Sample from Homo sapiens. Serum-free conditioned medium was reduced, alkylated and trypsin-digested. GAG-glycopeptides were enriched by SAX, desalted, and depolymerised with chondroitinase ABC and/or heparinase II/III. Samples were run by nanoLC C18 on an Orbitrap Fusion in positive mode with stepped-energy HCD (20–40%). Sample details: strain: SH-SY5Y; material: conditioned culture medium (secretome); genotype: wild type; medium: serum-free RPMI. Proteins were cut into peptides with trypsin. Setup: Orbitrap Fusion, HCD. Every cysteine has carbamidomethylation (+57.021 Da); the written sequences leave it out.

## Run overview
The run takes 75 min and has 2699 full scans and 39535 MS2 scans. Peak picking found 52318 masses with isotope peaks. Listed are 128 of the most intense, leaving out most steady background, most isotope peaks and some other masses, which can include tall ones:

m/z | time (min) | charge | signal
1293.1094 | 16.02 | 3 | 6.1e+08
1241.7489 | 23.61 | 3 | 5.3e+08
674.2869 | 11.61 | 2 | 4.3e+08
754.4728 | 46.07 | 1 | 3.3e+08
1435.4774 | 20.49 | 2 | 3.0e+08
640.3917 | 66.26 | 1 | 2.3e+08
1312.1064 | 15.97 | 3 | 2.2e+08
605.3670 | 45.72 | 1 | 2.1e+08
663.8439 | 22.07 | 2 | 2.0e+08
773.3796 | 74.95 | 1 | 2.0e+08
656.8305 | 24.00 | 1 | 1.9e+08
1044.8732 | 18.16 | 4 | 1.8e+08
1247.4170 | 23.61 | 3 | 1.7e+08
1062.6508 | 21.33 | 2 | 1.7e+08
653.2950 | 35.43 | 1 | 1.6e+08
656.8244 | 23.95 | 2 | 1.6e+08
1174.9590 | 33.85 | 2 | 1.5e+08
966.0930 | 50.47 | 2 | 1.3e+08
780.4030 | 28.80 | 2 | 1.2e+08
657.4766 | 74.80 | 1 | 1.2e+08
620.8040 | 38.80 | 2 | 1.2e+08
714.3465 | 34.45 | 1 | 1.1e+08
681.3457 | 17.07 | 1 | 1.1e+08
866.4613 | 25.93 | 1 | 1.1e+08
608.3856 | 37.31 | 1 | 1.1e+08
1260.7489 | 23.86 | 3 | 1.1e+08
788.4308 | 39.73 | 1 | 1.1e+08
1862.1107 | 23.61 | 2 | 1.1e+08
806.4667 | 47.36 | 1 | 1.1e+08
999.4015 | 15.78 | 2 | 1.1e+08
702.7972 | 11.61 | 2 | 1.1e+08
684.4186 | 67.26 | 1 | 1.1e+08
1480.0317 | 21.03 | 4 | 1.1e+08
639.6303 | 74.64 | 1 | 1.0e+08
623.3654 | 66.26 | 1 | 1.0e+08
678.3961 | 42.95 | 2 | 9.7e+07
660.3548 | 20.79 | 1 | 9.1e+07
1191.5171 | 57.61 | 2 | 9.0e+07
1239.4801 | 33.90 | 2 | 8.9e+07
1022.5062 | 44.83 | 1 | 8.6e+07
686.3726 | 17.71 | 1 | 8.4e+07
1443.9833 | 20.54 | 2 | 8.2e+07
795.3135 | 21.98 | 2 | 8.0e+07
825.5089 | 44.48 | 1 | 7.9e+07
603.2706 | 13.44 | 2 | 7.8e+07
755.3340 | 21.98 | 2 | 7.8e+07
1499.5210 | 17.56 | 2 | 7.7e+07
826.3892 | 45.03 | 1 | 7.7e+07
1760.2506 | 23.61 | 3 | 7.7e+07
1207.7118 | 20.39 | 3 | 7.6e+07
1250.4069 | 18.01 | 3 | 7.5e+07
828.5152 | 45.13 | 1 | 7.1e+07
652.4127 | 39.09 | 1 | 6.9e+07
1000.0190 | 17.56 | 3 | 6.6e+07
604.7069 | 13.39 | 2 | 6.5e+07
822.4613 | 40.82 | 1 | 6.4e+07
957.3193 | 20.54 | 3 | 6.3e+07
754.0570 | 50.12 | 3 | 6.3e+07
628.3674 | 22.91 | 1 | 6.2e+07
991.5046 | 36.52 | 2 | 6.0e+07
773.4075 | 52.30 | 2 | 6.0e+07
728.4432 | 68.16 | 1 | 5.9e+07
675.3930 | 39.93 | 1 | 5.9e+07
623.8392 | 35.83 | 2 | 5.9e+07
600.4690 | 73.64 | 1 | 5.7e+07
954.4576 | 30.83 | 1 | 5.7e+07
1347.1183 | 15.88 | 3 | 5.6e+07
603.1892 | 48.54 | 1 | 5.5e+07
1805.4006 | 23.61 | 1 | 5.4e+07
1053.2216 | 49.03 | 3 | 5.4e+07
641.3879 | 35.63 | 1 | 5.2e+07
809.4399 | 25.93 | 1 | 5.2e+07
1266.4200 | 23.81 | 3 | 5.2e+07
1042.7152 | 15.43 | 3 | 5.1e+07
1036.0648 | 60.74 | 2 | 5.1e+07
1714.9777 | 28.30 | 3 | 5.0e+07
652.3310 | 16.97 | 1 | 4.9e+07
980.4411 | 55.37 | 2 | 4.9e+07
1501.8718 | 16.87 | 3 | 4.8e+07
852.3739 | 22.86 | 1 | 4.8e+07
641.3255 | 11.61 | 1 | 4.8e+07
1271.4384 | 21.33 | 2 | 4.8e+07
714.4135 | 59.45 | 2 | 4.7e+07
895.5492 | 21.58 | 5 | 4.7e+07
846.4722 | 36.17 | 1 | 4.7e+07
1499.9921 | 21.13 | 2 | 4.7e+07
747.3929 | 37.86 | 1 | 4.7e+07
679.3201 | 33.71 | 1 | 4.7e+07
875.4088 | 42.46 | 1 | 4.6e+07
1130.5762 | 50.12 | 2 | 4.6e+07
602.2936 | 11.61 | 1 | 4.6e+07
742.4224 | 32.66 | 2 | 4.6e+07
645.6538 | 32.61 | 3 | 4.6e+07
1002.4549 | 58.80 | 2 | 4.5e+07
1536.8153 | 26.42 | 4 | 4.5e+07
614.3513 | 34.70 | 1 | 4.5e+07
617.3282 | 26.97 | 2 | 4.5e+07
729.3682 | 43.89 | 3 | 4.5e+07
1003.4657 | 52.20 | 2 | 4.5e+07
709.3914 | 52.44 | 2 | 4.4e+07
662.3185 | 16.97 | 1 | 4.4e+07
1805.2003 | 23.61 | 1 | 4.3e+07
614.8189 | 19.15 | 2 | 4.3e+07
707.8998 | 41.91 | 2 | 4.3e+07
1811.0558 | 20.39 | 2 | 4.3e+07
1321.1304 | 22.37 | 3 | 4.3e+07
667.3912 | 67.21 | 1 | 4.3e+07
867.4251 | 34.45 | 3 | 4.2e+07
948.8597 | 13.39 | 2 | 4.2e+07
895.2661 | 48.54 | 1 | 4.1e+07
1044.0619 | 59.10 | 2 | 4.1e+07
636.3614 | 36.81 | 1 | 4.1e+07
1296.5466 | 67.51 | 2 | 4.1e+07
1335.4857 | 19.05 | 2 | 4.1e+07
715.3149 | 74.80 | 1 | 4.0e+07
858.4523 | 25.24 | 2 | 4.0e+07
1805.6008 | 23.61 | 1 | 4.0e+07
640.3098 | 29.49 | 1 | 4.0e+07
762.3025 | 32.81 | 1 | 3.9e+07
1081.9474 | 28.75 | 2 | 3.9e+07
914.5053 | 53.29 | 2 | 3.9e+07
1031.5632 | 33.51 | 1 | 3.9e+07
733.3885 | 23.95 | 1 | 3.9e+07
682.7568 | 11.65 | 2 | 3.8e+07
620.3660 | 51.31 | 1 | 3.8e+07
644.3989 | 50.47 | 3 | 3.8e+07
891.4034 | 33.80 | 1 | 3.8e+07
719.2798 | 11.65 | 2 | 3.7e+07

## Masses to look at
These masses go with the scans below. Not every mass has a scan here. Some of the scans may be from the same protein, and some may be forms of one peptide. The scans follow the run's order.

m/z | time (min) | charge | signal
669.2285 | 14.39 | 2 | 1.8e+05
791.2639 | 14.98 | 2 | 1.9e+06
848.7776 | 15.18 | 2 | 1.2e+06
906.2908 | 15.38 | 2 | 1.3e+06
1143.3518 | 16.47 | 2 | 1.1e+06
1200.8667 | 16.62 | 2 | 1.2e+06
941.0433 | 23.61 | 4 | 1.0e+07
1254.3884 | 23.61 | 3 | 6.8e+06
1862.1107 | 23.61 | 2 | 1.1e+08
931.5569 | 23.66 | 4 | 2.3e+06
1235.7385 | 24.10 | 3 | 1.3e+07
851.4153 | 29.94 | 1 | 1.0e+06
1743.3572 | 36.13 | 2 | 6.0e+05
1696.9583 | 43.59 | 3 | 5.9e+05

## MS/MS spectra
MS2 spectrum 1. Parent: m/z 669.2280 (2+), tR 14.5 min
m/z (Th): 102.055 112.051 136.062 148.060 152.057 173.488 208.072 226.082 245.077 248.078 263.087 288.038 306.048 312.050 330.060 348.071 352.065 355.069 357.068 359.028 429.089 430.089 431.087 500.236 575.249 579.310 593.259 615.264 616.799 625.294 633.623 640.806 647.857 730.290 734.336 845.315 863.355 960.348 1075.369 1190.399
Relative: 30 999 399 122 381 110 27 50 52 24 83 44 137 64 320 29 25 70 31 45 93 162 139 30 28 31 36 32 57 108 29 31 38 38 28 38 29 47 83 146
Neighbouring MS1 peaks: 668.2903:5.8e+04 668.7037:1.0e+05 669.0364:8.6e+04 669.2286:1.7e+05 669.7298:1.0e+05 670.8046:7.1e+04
Peaks accounted for: 102.055 = Imm-E, 148.060 = y1, 245.077 = y2-H2O, 263.087 = y2, 500.236 = b5, 615.264 = b6, 730.290 = b7, 845.315 = b8, 960.348 = b9, 1075.369 = b10, 1190.399 = b11
Plausible peptides:
- LAADEDDDDDDE (prob. 0.99)

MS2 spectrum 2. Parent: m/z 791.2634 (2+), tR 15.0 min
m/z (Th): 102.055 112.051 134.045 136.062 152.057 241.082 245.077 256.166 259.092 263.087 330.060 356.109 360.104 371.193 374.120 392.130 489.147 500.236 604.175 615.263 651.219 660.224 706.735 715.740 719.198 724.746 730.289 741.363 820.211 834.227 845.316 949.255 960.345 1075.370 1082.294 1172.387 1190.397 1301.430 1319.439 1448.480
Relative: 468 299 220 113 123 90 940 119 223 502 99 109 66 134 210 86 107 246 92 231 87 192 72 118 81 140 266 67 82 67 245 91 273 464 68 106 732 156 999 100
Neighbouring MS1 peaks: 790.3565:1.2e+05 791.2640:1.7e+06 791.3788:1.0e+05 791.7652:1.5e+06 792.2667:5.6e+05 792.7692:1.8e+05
Against scan 1, the neutral mass is about 244.07 Da heavier. Shared peaks include that scan's b5, b6, b7, b8, b9, b10 and b11. Moved by the same mass: that scan's y1 to 392.130 (y3 here).
Peaks accounted for: 102.055 = Imm-E, 134.045 = y1, 241.082 = int(EE-H2O), 245.077 = y2-H2O, 256.166 = b3, 259.092 = int(EE), 263.087 = y2, 360.104 = int(DED), 371.193 = b4, 374.120 = y3-H2O, 392.130 = y3, 489.147 = y4-H2O, 500.236 = b5, 604.175 = y5-H2O, 615.263 = b6, 719.198 = y6-H2O, 730.289 = b7, 834.227 = y7-H2O, 845.316 = b8, 949.255 = y8-H2O, 960.345 = b9, 1075.370 = b10, 1082.294 = y9, 1172.387 = b11-H2O, 1190.397 = b11, 1301.430 = b12-H2O, 1319.439 = b12, 1448.480 = b13
Plausible peptides:
- LAADEDDDDDDEED (prob. 0.99)

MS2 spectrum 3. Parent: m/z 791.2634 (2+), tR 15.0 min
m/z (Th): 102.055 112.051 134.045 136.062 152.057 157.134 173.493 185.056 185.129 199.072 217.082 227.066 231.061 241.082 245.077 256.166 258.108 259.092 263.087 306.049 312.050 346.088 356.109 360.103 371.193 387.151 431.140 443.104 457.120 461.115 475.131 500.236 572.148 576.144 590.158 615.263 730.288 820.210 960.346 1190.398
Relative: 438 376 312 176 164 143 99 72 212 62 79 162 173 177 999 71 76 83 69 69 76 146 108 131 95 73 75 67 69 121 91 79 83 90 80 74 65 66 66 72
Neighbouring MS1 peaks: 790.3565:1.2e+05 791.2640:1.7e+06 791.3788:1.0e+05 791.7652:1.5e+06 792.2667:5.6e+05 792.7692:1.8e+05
Same precursor as scan 2 and at about the same time. The peaks in common include that scan's b4, b5, b6, b7, b9, b11, y1 and y2.
Peaks accounted for: 102.055 = Imm-E, 134.045 = y1, 157.134 = a2, 185.129 = b2, 245.077 = y2-H2O, 256.166 = b3, 258.108 = int(AAD), 263.087 = y2, 346.088 = int(DDD), 360.103 = int(DED), 371.193 = b4, 387.151 = int(AADE), 431.140 = int(ADED), 461.115 = int(DDDD), 475.131 = int(DEDD), 500.236 = b5, 615.263 = b6, 730.288 = b7, 960.346 = b9, 1190.398 = b11
Plausible peptides:
- LAADEDDDDDDEED (prob. 0.99)

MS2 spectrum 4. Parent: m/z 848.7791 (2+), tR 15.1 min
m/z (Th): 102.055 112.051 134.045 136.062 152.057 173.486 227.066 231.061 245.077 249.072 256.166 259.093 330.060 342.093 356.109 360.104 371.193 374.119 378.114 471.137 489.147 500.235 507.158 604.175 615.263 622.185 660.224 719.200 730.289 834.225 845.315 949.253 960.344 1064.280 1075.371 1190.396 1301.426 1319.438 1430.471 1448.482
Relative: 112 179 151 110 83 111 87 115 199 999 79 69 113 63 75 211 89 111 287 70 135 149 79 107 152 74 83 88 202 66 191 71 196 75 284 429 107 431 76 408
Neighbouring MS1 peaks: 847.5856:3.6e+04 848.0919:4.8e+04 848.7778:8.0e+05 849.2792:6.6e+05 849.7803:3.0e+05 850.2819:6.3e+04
Relative to scan 2, the neutral mass is about 115.03 Da heavier. Recurring here: that scan's b7, b8, b9, b10, b11, b12, b13 and y1. Moved by the same mass: scan 2's y2 to 378.114 (y3 here), y3 to 507.158 (y4 here).
Peaks accounted for: 102.055 = Imm-E, 134.045 = y1, 227.066 = int(DE-H2O), 231.061 = y2-H2O, 245.077 = int(DE), 249.072 = y2, 256.166 = b3, 259.093 = int(EE), 356.109 = int(DEE-H2O), 360.104 = y3-H2O, 371.193 = b4, 374.119 = int(DEE), 378.114 = y3, 489.147 = y4-H2O, 500.235 = b5, 507.158 = y4, 604.175 = y5-H2O, 615.263 = b6, 622.185 = y5, 719.200 = y6-H2O, 730.289 = b7, 834.225 = y7-H2O, 845.315 = b8, 949.253 = y8-H2O, 960.344 = b9, 1064.280 = y9-H2O, 1075.371 = b10, 1190.396 = b11, 1301.426 = b12-H2O, 1319.438 = b12, 1430.471 = b13-H2O, 1448.482 = b13
Plausible peptides:
- LAADEDDDDDDEEDD (prob. 0.99)

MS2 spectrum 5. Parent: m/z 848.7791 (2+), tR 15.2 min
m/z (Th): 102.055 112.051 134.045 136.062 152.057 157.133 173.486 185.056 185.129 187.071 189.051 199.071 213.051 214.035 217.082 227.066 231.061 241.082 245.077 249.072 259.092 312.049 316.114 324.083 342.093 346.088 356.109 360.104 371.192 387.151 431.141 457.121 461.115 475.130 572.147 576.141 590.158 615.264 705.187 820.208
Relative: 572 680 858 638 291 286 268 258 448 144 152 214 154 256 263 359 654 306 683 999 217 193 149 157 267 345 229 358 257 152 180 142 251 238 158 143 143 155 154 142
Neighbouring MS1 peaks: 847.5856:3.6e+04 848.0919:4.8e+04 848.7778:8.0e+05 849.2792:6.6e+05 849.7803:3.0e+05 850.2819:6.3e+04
Same precursor as scan 4 and at about the same time. Recurring here: scan 4's b4, b6, y1 and y2.
Peaks accounted for: 102.055 = Imm-E, 134.045 = y1, 157.133 = a2, 185.129 = b2, 231.061 = y2-H2O, 249.072 = y2, 316.114 = int(ADE), 346.088 = int(DDD), 360.104 = y3-H2O, 371.192 = b4, 387.151 = int(AADE), 431.141 = int(ADED), 461.115 = int(DDDD), 475.130 = int(DEDD), 615.264 = b6
Plausible peptides:
- LAADEDDDDDDEEDD (prob. 0.90)

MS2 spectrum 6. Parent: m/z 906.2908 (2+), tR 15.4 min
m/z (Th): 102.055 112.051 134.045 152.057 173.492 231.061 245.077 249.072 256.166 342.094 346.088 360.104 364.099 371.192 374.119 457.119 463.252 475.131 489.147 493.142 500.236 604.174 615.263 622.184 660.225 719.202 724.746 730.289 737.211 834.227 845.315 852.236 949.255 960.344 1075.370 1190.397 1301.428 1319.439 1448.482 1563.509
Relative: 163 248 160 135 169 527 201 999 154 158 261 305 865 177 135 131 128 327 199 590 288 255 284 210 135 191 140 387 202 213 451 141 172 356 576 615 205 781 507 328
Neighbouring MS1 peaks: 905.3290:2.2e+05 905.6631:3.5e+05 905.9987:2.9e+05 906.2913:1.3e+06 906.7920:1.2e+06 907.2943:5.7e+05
Compared with scan 4, the neutral mass is about 115.02 Da heavier. The peaks in common include that scan's b8, b9, b10, b11, b12, b13, y1 and y2. Moved by the same mass: scan 4's y3 to 493.142 (y4 here), y4 to 622.184 (y5 here), y5 to 737.211 (y6 here).
Peaks accounted for: 102.055 = Imm-E, 134.045 = y1, 231.061 = y2-H2O, 245.077 = int(DE), 249.072 = y2, 256.166 = b3, 342.094 = int(DED-H2O), 346.088 = y3-H2O, 360.104 = int(DED), 364.099 = y3, 371.192 = b4, 374.119 = int(DEE), 475.131 = y4-H2O, 489.147 = int(DDEE), 493.142 = y4, 500.236 = b5, 604.174 = y5-H2O, 615.263 = b6, 622.184 = y5, 719.202 = y6-H2O, 730.289 = b7, 737.211 = y6, 834.227 = y7-H2O, 845.315 = b8, 852.236 = y7, 949.255 = y8-H2O, 960.344 = b9, 1075.370 = b10, 1190.397 = b11, 1301.428 = b12-H2O, 1319.439 = b12, 1448.482 = b13, 1563.509 = b14
Plausible peptides:
- LAADEDDDDDDEEDDD (prob. 0.99)

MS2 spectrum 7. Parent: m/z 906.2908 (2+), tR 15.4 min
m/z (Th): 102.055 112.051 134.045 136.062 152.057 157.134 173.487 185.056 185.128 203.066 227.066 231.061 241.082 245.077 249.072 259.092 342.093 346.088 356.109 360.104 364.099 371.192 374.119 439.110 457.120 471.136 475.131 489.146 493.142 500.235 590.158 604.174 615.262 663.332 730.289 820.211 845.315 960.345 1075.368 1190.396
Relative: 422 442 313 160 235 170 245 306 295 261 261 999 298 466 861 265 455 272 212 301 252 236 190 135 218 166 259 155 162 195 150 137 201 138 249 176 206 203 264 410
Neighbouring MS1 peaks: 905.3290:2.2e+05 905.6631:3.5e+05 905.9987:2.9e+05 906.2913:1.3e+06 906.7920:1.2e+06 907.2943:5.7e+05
Same precursor as scan 6 and at about the same time. Recurring here: that scan's b8, b9, b10, b11, y1, y2, y3 and y4.
Peaks accounted for: 102.055 = Imm-E, 134.045 = y1, 157.134 = a2, 185.128 = b2, 227.066 = int(DE-H2O), 231.061 = y2-H2O, 241.082 = int(EE-H2O), 245.077 = int(DE), 249.072 = y2, 259.092 = int(EE), 342.093 = int(DED-H2O), 346.088 = y3-H2O, 356.109 = int(DEE-H2O), 360.104 = int(DED), 364.099 = y3, 371.192 = b4, 374.119 = int(DEE), 475.131 = y4-H2O, 489.146 = int(DDEE), 493.142 = y4, 500.235 = b5, 604.174 = y5-H2O, 615.262 = b6, 730.289 = b7, 845.315 = b8, 960.345 = b9, 1075.368 = b10, 1190.396 = b11
Plausible peptides:
- LAADEDDDDDDEEDDD (prob. 0.99)

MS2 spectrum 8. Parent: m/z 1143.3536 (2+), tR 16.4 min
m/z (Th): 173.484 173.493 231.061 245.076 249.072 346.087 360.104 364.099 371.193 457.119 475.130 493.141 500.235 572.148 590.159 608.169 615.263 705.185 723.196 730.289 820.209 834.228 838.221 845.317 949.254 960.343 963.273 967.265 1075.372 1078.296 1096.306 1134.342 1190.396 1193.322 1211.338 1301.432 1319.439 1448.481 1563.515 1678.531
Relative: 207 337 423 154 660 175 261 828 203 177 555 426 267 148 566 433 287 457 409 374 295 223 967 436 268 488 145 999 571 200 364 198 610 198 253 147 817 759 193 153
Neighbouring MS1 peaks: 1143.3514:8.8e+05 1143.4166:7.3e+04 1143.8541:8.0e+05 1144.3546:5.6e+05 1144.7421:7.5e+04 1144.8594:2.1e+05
Compared with scan 6, this peptide measures about 474.13 Da heavier. Recurring here: scan 6's b10, b11, b12, b13, b14, y2, y3 and y4. Moved by the same mass: that scan's y1 to 608.169 (y5 here), y5 to 1096.306 (y9 here), y6 to 1211.338 (y10 here).
Peaks accounted for: 231.061 = y2-H2O, 245.076 = int(DE), 249.072 = y2, 346.087 = y3-H2O, 360.104 = int(DED), 364.099 = y3, 371.193 = b4, 475.130 = y4-H2O, 493.141 = y4, 500.235 = b5, 590.159 = y5-H2O, 608.169 = y5, 615.263 = b6, 705.185 = y6-H2O, 723.196 = y6, 730.289 = b7, 820.209 = y7-H2O, 838.221 = y7, 845.317 = b8, 949.254 = y8-H2O, 960.343 = b9, 967.265 = y8, 1075.372 = b10, 1078.296 = y9-H2O, 1096.306 = y9, 1134.342 = p-H2O 2+, 1190.396 = b11, 1193.322 = y10-H2O, 1211.338 = y10, 1301.432 = b12-H2O, 1319.439 = b12, 1448.481 = b13, 1563.515 = b14, 1678.531 = b15
Plausible peptides:
- LAADEDDDDDDEEDDDEDDD (prob. 0.99)

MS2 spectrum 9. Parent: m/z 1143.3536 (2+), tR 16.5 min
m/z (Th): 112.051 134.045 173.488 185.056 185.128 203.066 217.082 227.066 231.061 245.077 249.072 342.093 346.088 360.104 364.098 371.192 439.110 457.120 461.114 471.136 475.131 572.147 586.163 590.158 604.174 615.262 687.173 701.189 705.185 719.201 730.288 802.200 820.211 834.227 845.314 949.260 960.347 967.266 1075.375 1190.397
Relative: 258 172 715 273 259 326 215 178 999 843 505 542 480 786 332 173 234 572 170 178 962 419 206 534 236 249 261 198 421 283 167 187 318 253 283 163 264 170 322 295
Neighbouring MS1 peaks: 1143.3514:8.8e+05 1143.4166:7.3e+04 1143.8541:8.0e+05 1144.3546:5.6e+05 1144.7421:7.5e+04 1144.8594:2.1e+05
Same precursor as scan 8 and at about the same time. Shared peaks include scan 8's b7, b8, b9, b10, b11, y2, y3 and y8.
Peaks accounted for: 134.045 = y1, 185.128 = b2, 217.082 = int(DE-CO), 227.066 = int(DE-H2O), 231.061 = y2-H2O, 245.077 = int(DE), 249.072 = y2, 342.093 = int(DED-H2O), 346.088 = y3-H2O, 360.104 = int(DED), 364.098 = y3, 371.192 = b4, 461.114 = int(DDDD), 475.131 = y4-H2O, 590.158 = y5-H2O, 615.262 = b6, 705.185 = y6-H2O, 730.288 = b7, 820.211 = y7-H2O, 845.314 = b8, 949.260 = y8-H2O, 960.347 = b9, 967.266 = y8, 1075.375 = b10, 1190.397 = b11
Plausible peptides:
- LAADEDDDDDDEEDDDEDDD (prob. 0.99)

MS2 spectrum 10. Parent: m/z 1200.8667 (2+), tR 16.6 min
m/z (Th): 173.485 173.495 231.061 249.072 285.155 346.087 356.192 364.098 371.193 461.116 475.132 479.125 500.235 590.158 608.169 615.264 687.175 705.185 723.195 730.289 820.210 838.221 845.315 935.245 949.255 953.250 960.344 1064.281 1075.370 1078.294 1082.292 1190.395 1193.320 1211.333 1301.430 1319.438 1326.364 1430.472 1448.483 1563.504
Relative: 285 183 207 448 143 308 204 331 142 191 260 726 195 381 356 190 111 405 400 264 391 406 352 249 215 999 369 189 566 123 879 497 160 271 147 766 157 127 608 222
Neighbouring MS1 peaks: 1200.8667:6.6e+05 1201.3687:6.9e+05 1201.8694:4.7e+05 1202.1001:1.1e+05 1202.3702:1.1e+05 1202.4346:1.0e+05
Relative to scan 8, this peptide measures about 115.03 Da heavier. Recurring here: scan 8's b9, b10, b11, b12, b13, b14, y2 and y3. Moved by the same mass: scan 8's y4 to 608.169 (y5 here), y5 to 723.195 (y6 here), y6 to 838.221 (y7 here), y7 to 953.250 (y8 here), y8 to 1082.292 (y9 here).
Peaks accounted for: 231.061 = y2-H2O, 249.072 = y2, 346.087 = y3-H2O, 364.098 = y3, 371.193 = b4, 461.116 = y4-H2O, 475.132 = int(DEDD), 479.125 = y4, 500.235 = b5, 590.158 = y5-H2O, 608.169 = y5, 615.264 = b6, 705.185 = y6-H2O, 723.195 = y6, 730.289 = b7, 820.210 = y7-H2O, 838.221 = y7, 845.315 = b8, 935.245 = y8-H2O, 953.250 = y8, 960.344 = b9, 1064.281 = y9-H2O, 1075.370 = b10, 1082.292 = y9, 1190.395 = b11, 1193.320 = y10-H2O, 1211.333 = y10, 1301.430 = b12-H2O, 1319.438 = b12, 1326.364 = y11, 1430.472 = b13-H2O, 1448.483 = b13, 1563.504 = b14
Plausible peptides:
- LAADEDDDDDDEEDDDEDDDD (prob. 0.99)

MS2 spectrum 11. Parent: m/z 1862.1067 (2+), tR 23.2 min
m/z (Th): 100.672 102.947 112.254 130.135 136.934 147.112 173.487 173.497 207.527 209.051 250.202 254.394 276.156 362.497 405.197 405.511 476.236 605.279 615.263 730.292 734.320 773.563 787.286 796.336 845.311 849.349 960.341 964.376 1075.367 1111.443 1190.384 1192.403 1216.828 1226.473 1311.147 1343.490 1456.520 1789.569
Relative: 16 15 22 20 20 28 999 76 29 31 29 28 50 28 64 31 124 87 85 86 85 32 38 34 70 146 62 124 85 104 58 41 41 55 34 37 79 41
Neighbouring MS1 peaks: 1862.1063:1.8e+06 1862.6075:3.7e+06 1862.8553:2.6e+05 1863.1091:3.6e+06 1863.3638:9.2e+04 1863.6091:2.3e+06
Relative to scan 10, the neutral mass is about 1322.48 Da heavier. Recurring here: that scan's b6, b7, b8, b9, b10 and b11.
Peaks accounted for: 147.112 = y1, 276.156 = y2, 405.197 = y3, 476.236 = y4, 605.279 = y5, 615.263 = b6, 730.292 = b7, 734.320 = y6, 845.311 = b8, 849.349 = y7, 960.341 = b9, 964.376 = y8, 1075.367 = b10, 1111.443 = y9, 1190.384 = b11, 1226.473 = y10, 1456.520 = y12
Plausible peptides:
- LAADEDDDDDDEEDDDEDDDDDDFDDEEAEEK (prob. 0.99)

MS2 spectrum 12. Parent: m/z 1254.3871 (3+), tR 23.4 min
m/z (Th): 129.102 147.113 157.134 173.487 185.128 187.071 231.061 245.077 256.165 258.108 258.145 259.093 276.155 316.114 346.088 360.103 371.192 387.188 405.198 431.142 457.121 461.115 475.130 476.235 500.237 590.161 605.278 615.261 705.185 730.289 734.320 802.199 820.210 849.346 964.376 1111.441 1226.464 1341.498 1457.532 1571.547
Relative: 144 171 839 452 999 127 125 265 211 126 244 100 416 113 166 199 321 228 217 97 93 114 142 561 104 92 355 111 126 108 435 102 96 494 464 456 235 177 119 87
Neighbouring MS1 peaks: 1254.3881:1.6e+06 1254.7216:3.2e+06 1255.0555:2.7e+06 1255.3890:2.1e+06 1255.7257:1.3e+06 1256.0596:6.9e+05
Relative to scan 11, the neutral mass is about 37.94 Da heavier. Recurring here: that scan's y3, y4, y5, y6, y7, y8, y9 and y10.
Peaks accounted for: 129.102 = y1-H2O, 147.113 = y1, 157.134 = a2, 185.128 = b2, 187.071 = int(AD), 231.061 = int(DD), 245.077 = int(DE), 256.165 = b3, 258.108 = int(AAD), 258.145 = y2-H2O, 259.093 = int(EE), 276.155 = y2, 316.114 = int(ADE), 346.088 = int(DDD), 360.103 = int(DED), 371.192 = b4, 387.188 = y3-H2O, 405.198 = y3, 431.142 = int(ADED), 461.115 = int(DDDD), 475.130 = int(DEDD), 476.235 = y4, 500.237 = b5, 605.278 = y5, 615.261 = b6, 730.289 = b7, 734.320 = y6, 849.346 = y7, 964.376 = y8, 1111.441 = y9, 1226.464 = y10, 1341.498 = y11, 1571.547 = y13
Plausible peptides:
- LAADEDDDDDDEEDDDEDDDDDDFDDEEAEEK, carrying a calcium ion in place of two protons (+37.947 Da) at an undetermined site (prob. 0.90)

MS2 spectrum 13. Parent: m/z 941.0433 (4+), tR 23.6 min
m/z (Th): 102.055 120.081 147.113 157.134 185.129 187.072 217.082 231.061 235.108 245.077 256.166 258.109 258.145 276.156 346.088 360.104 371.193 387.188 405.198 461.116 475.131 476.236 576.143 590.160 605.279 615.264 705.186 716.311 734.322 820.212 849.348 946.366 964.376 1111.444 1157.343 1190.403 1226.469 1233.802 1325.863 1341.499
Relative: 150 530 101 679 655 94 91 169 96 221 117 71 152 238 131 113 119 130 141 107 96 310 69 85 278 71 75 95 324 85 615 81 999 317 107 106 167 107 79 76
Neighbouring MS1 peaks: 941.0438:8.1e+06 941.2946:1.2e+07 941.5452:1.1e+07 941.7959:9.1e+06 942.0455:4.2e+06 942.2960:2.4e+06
The same neutral mass as scan 12, at another charge and at about the same time. A modification may sit on another residue here, which would move the fragments between the two sites. The peaks in common include scan 12's y4, y5, y6, y7, y8, y9, y10 and y11.
Peaks accounted for: 102.055 = Imm-E, 120.081 = Imm-F, 147.113 = y1, 157.134 = a2, 185.129 = b2, 187.072 = int(AD), 217.082 = int(DE-CO), 231.061 = int(DD), 245.077 = int(DE), 256.166 = b3, 258.109 = int(AAD), 258.145 = y2-H2O, 276.156 = y2, 346.088 = int(DDD), 360.104 = int(DED), 371.193 = b4, 387.188 = y3-H2O, 405.198 = y3, 461.116 = int(DDDD), 475.131 = int(DEDD), 476.236 = y4, 605.279 = y5, 615.264 = b6, 716.311 = y6-H2O, 734.322 = y6, 849.348 = y7, 946.366 = y8-H2O, 964.376 = y8, 1111.444 = y9, 1157.343 = y19 2+, 1190.403 = b11, 1226.469 = y10, 1341.499 = y11
Plausible peptides:
- LAADEDDDDDDEEDDDEDDDDDDFDDEEAEEK plus a calcium ion in place of two protons (+37.947 Da), site not determined (prob. 0.90)

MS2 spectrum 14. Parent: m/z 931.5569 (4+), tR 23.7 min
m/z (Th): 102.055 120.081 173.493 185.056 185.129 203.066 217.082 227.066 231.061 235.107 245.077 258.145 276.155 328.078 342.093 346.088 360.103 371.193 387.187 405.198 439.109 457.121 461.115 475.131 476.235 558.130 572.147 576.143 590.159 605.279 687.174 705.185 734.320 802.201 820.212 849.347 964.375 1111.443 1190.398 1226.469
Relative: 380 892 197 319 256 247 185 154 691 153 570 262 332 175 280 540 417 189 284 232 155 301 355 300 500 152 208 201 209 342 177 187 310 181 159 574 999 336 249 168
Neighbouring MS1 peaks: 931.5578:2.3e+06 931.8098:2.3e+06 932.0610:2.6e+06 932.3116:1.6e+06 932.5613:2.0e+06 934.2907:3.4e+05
The same neutral mass as scan 11, in a different charge state and at about the same time. Recurring here: scan 11's y3, y4, y5, y6, y7, y8, y9 and y10.
Peaks accounted for: 102.055 = Imm-E, 120.081 = Imm-F, 185.129 = b2, 203.066 = int(DD-CO), 217.082 = int(DE-CO), 227.066 = int(DE-H2O), 231.061 = int(DD), 245.077 = int(DE), 258.145 = y2-H2O, 276.155 = y2, 342.093 = int(DED-H2O), 346.088 = int(DDD), 360.103 = int(DED), 371.193 = b4, 387.187 = y3-H2O, 405.198 = y3, 461.115 = int(DDDD), 475.131 = int(DEDD), 476.235 = y4, 605.279 = y5, 734.320 = y6, 849.347 = y7, 964.375 = y8, 1111.443 = y9, 1190.398 = b11, 1226.469 = y10
Plausible peptides:
- LAADEDDDDDDEEDDDEDDDDDDFDDEEAEEK (prob. 0.90)

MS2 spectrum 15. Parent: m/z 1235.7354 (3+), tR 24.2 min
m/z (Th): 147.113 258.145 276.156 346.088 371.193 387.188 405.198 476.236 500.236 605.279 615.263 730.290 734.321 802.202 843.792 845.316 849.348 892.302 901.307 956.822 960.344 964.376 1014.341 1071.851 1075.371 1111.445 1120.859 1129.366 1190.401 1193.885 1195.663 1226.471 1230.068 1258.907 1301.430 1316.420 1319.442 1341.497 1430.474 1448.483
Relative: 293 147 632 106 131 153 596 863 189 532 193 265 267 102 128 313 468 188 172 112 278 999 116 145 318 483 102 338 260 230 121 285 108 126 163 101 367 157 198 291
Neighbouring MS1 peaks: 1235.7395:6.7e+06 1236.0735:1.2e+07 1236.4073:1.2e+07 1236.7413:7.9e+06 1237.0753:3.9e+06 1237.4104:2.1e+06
Peaks accounted for: 147.113 = y1, 258.145 = y2-H2O, 276.156 = y2, 346.088 = int(DDD), 371.193 = b4, 387.188 = y3-H2O, 405.198 = y3, 476.236 = y4, 500.236 = b5, 605.279 = y5, 615.263 = b6, 730.290 = b7, 734.321 = y6, 843.792 = y14 2+, 845.316 = b8, 849.348 = y7, 892.302 = y15 2+, 956.822 = y16 2+, 960.344 = b9, 964.376 = y8, 1014.341 = y17 2+, 1071.851 = y18 2+, 1075.371 = b10, 1111.445 = y9, 1120.859 = y19-NH3 2+, 1129.366 = y19 2+, 1190.401 = b11, 1193.885 = y20 2+, 1226.471 = y10, 1230.068 = p-NH3 3+, 1301.430 = b12-H2O, 1319.442 = b12, 1341.497 = y11, 1430.474 = b13-H2O, 1448.483 = b13
Plausible peptides:
- LAADEDDDDDDEEDDDED[Dehydrated]DDDDDFDDEEAEEK (prob. 0.20)
- LAADEDDDDDDEEDDDEDD[Dehydrated]DDDDFDDEEAEEK (prob. 0.15)
- LAADEDDDDDDEEDDDEDDD[Dehydrated]DDDFDDEEAEEK (prob. 0.15)
- LAADEDDDDDDEEDDDEDDDD[Dehydrated]DDFDDEEAEEK (prob. 0.15)
Same sequence; the site is what is uncertain.

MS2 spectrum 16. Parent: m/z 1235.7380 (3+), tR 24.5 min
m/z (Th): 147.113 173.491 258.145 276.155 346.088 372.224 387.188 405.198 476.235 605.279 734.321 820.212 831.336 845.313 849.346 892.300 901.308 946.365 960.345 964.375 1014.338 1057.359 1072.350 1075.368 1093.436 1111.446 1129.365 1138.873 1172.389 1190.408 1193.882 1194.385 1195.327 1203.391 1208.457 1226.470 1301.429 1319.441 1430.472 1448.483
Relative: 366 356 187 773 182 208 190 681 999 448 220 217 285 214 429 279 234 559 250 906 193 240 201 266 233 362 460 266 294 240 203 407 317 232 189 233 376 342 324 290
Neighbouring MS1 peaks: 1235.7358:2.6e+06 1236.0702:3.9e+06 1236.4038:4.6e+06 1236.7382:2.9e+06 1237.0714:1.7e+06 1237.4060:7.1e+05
Peaks accounted for: 147.113 = y1, 258.145 = y2-H2O, 276.155 = y2, 346.088 = int(DDD), 387.188 = y3-H2O, 405.198 = y3, 476.235 = y4, 605.279 = y5, 734.321 = y6, 831.336 = y7-H2O, 845.313 = b8, 849.346 = y7, 892.300 = y15 2+, 946.365 = y8-H2O, 960.345 = b9, 964.375 = y8, 1014.338 = y17 2+, 1057.359 = b10-H2O, 1075.368 = b10, 1093.436 = y9-H2O, 1111.446 = y9, 1129.365 = y19 2+, 1172.389 = b11-H2O, 1190.408 = b11, 1193.882 = y20 2+, 1194.385 = y20 2+ 13C, 1208.457 = y10-H2O, 1226.470 = y10, 1301.429 = b12-H2O, 1319.441 = b12, 1430.472 = b13-H2O, 1448.483 = b13
Plausible peptides:
- LAADEDDDDDDEEDDDED[Dehydrated]DDDDDFDDEEAEEK (prob. 0.10)
- LAADEDDDDDDEEDDD[Dehydrated]EDDDDDDFDDEEAEEK (prob. 0.10)
- LAADEDDDDDDEEDDDEDD[Dehydrated]DDDDFDDEEAEEK (prob. 0.10)
- LAADEDDDDDDEEDDDEDDD[Dehydrated]DDDFDDEEAEEK (prob. 0.10)
Same sequence; the site is what is uncertain.

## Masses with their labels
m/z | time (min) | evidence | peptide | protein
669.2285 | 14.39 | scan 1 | LAADEDDDDDDE | NPM1
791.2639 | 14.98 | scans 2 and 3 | LAADEDDDDDDEED | NPM1
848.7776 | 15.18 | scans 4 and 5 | LAADEDDDDDDEEDD | NPM1
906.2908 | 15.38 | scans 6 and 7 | LAADEDDDDDDEEDDD | NPM1
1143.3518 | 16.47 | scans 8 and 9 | LAADEDDDDDDEEDDDEDDD | NPM1
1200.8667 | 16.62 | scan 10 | LAADEDDDDDDEEDDDEDDDD | NPM1
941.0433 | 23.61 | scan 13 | LAADEDDDDDDEEDDDEDDDDDDFDDEEAEEK, carrying a calcium ion in place of two protons (+37.947 Da) at an undetermined site | NPM1
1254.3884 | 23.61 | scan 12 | LAADEDDDDDDEEDDDEDDDDDDFDDEEAEEK with a calcium ion in place of two protons (+37.947 Da) (unlocalised) | NPM1
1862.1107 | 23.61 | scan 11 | LAADEDDDDDDEEDDDEDDDDDDFDDEEAEEK | NPM1
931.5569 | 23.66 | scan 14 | LAADEDDDDDDEEDDDEDDDDDDFDDEEAEEK | NPM1
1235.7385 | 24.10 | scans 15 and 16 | LAADEDDDDDDEEDDDED[Dehydrated]DDDDDFDDEEAEEK (only a guess) | NPM1, if the peptide is right
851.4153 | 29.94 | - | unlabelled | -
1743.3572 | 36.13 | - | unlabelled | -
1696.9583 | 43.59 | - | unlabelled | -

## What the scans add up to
- Scans 1, 2, 3, 4, 5, 6, 7, 8, 9, 10, 11, 12, 13 and 14: 7 peptides of Nucleophosmin (NPM1, P06748). These scans cover residues 158-189 of its 294 residues. Scans 15 and 16 may belong here too.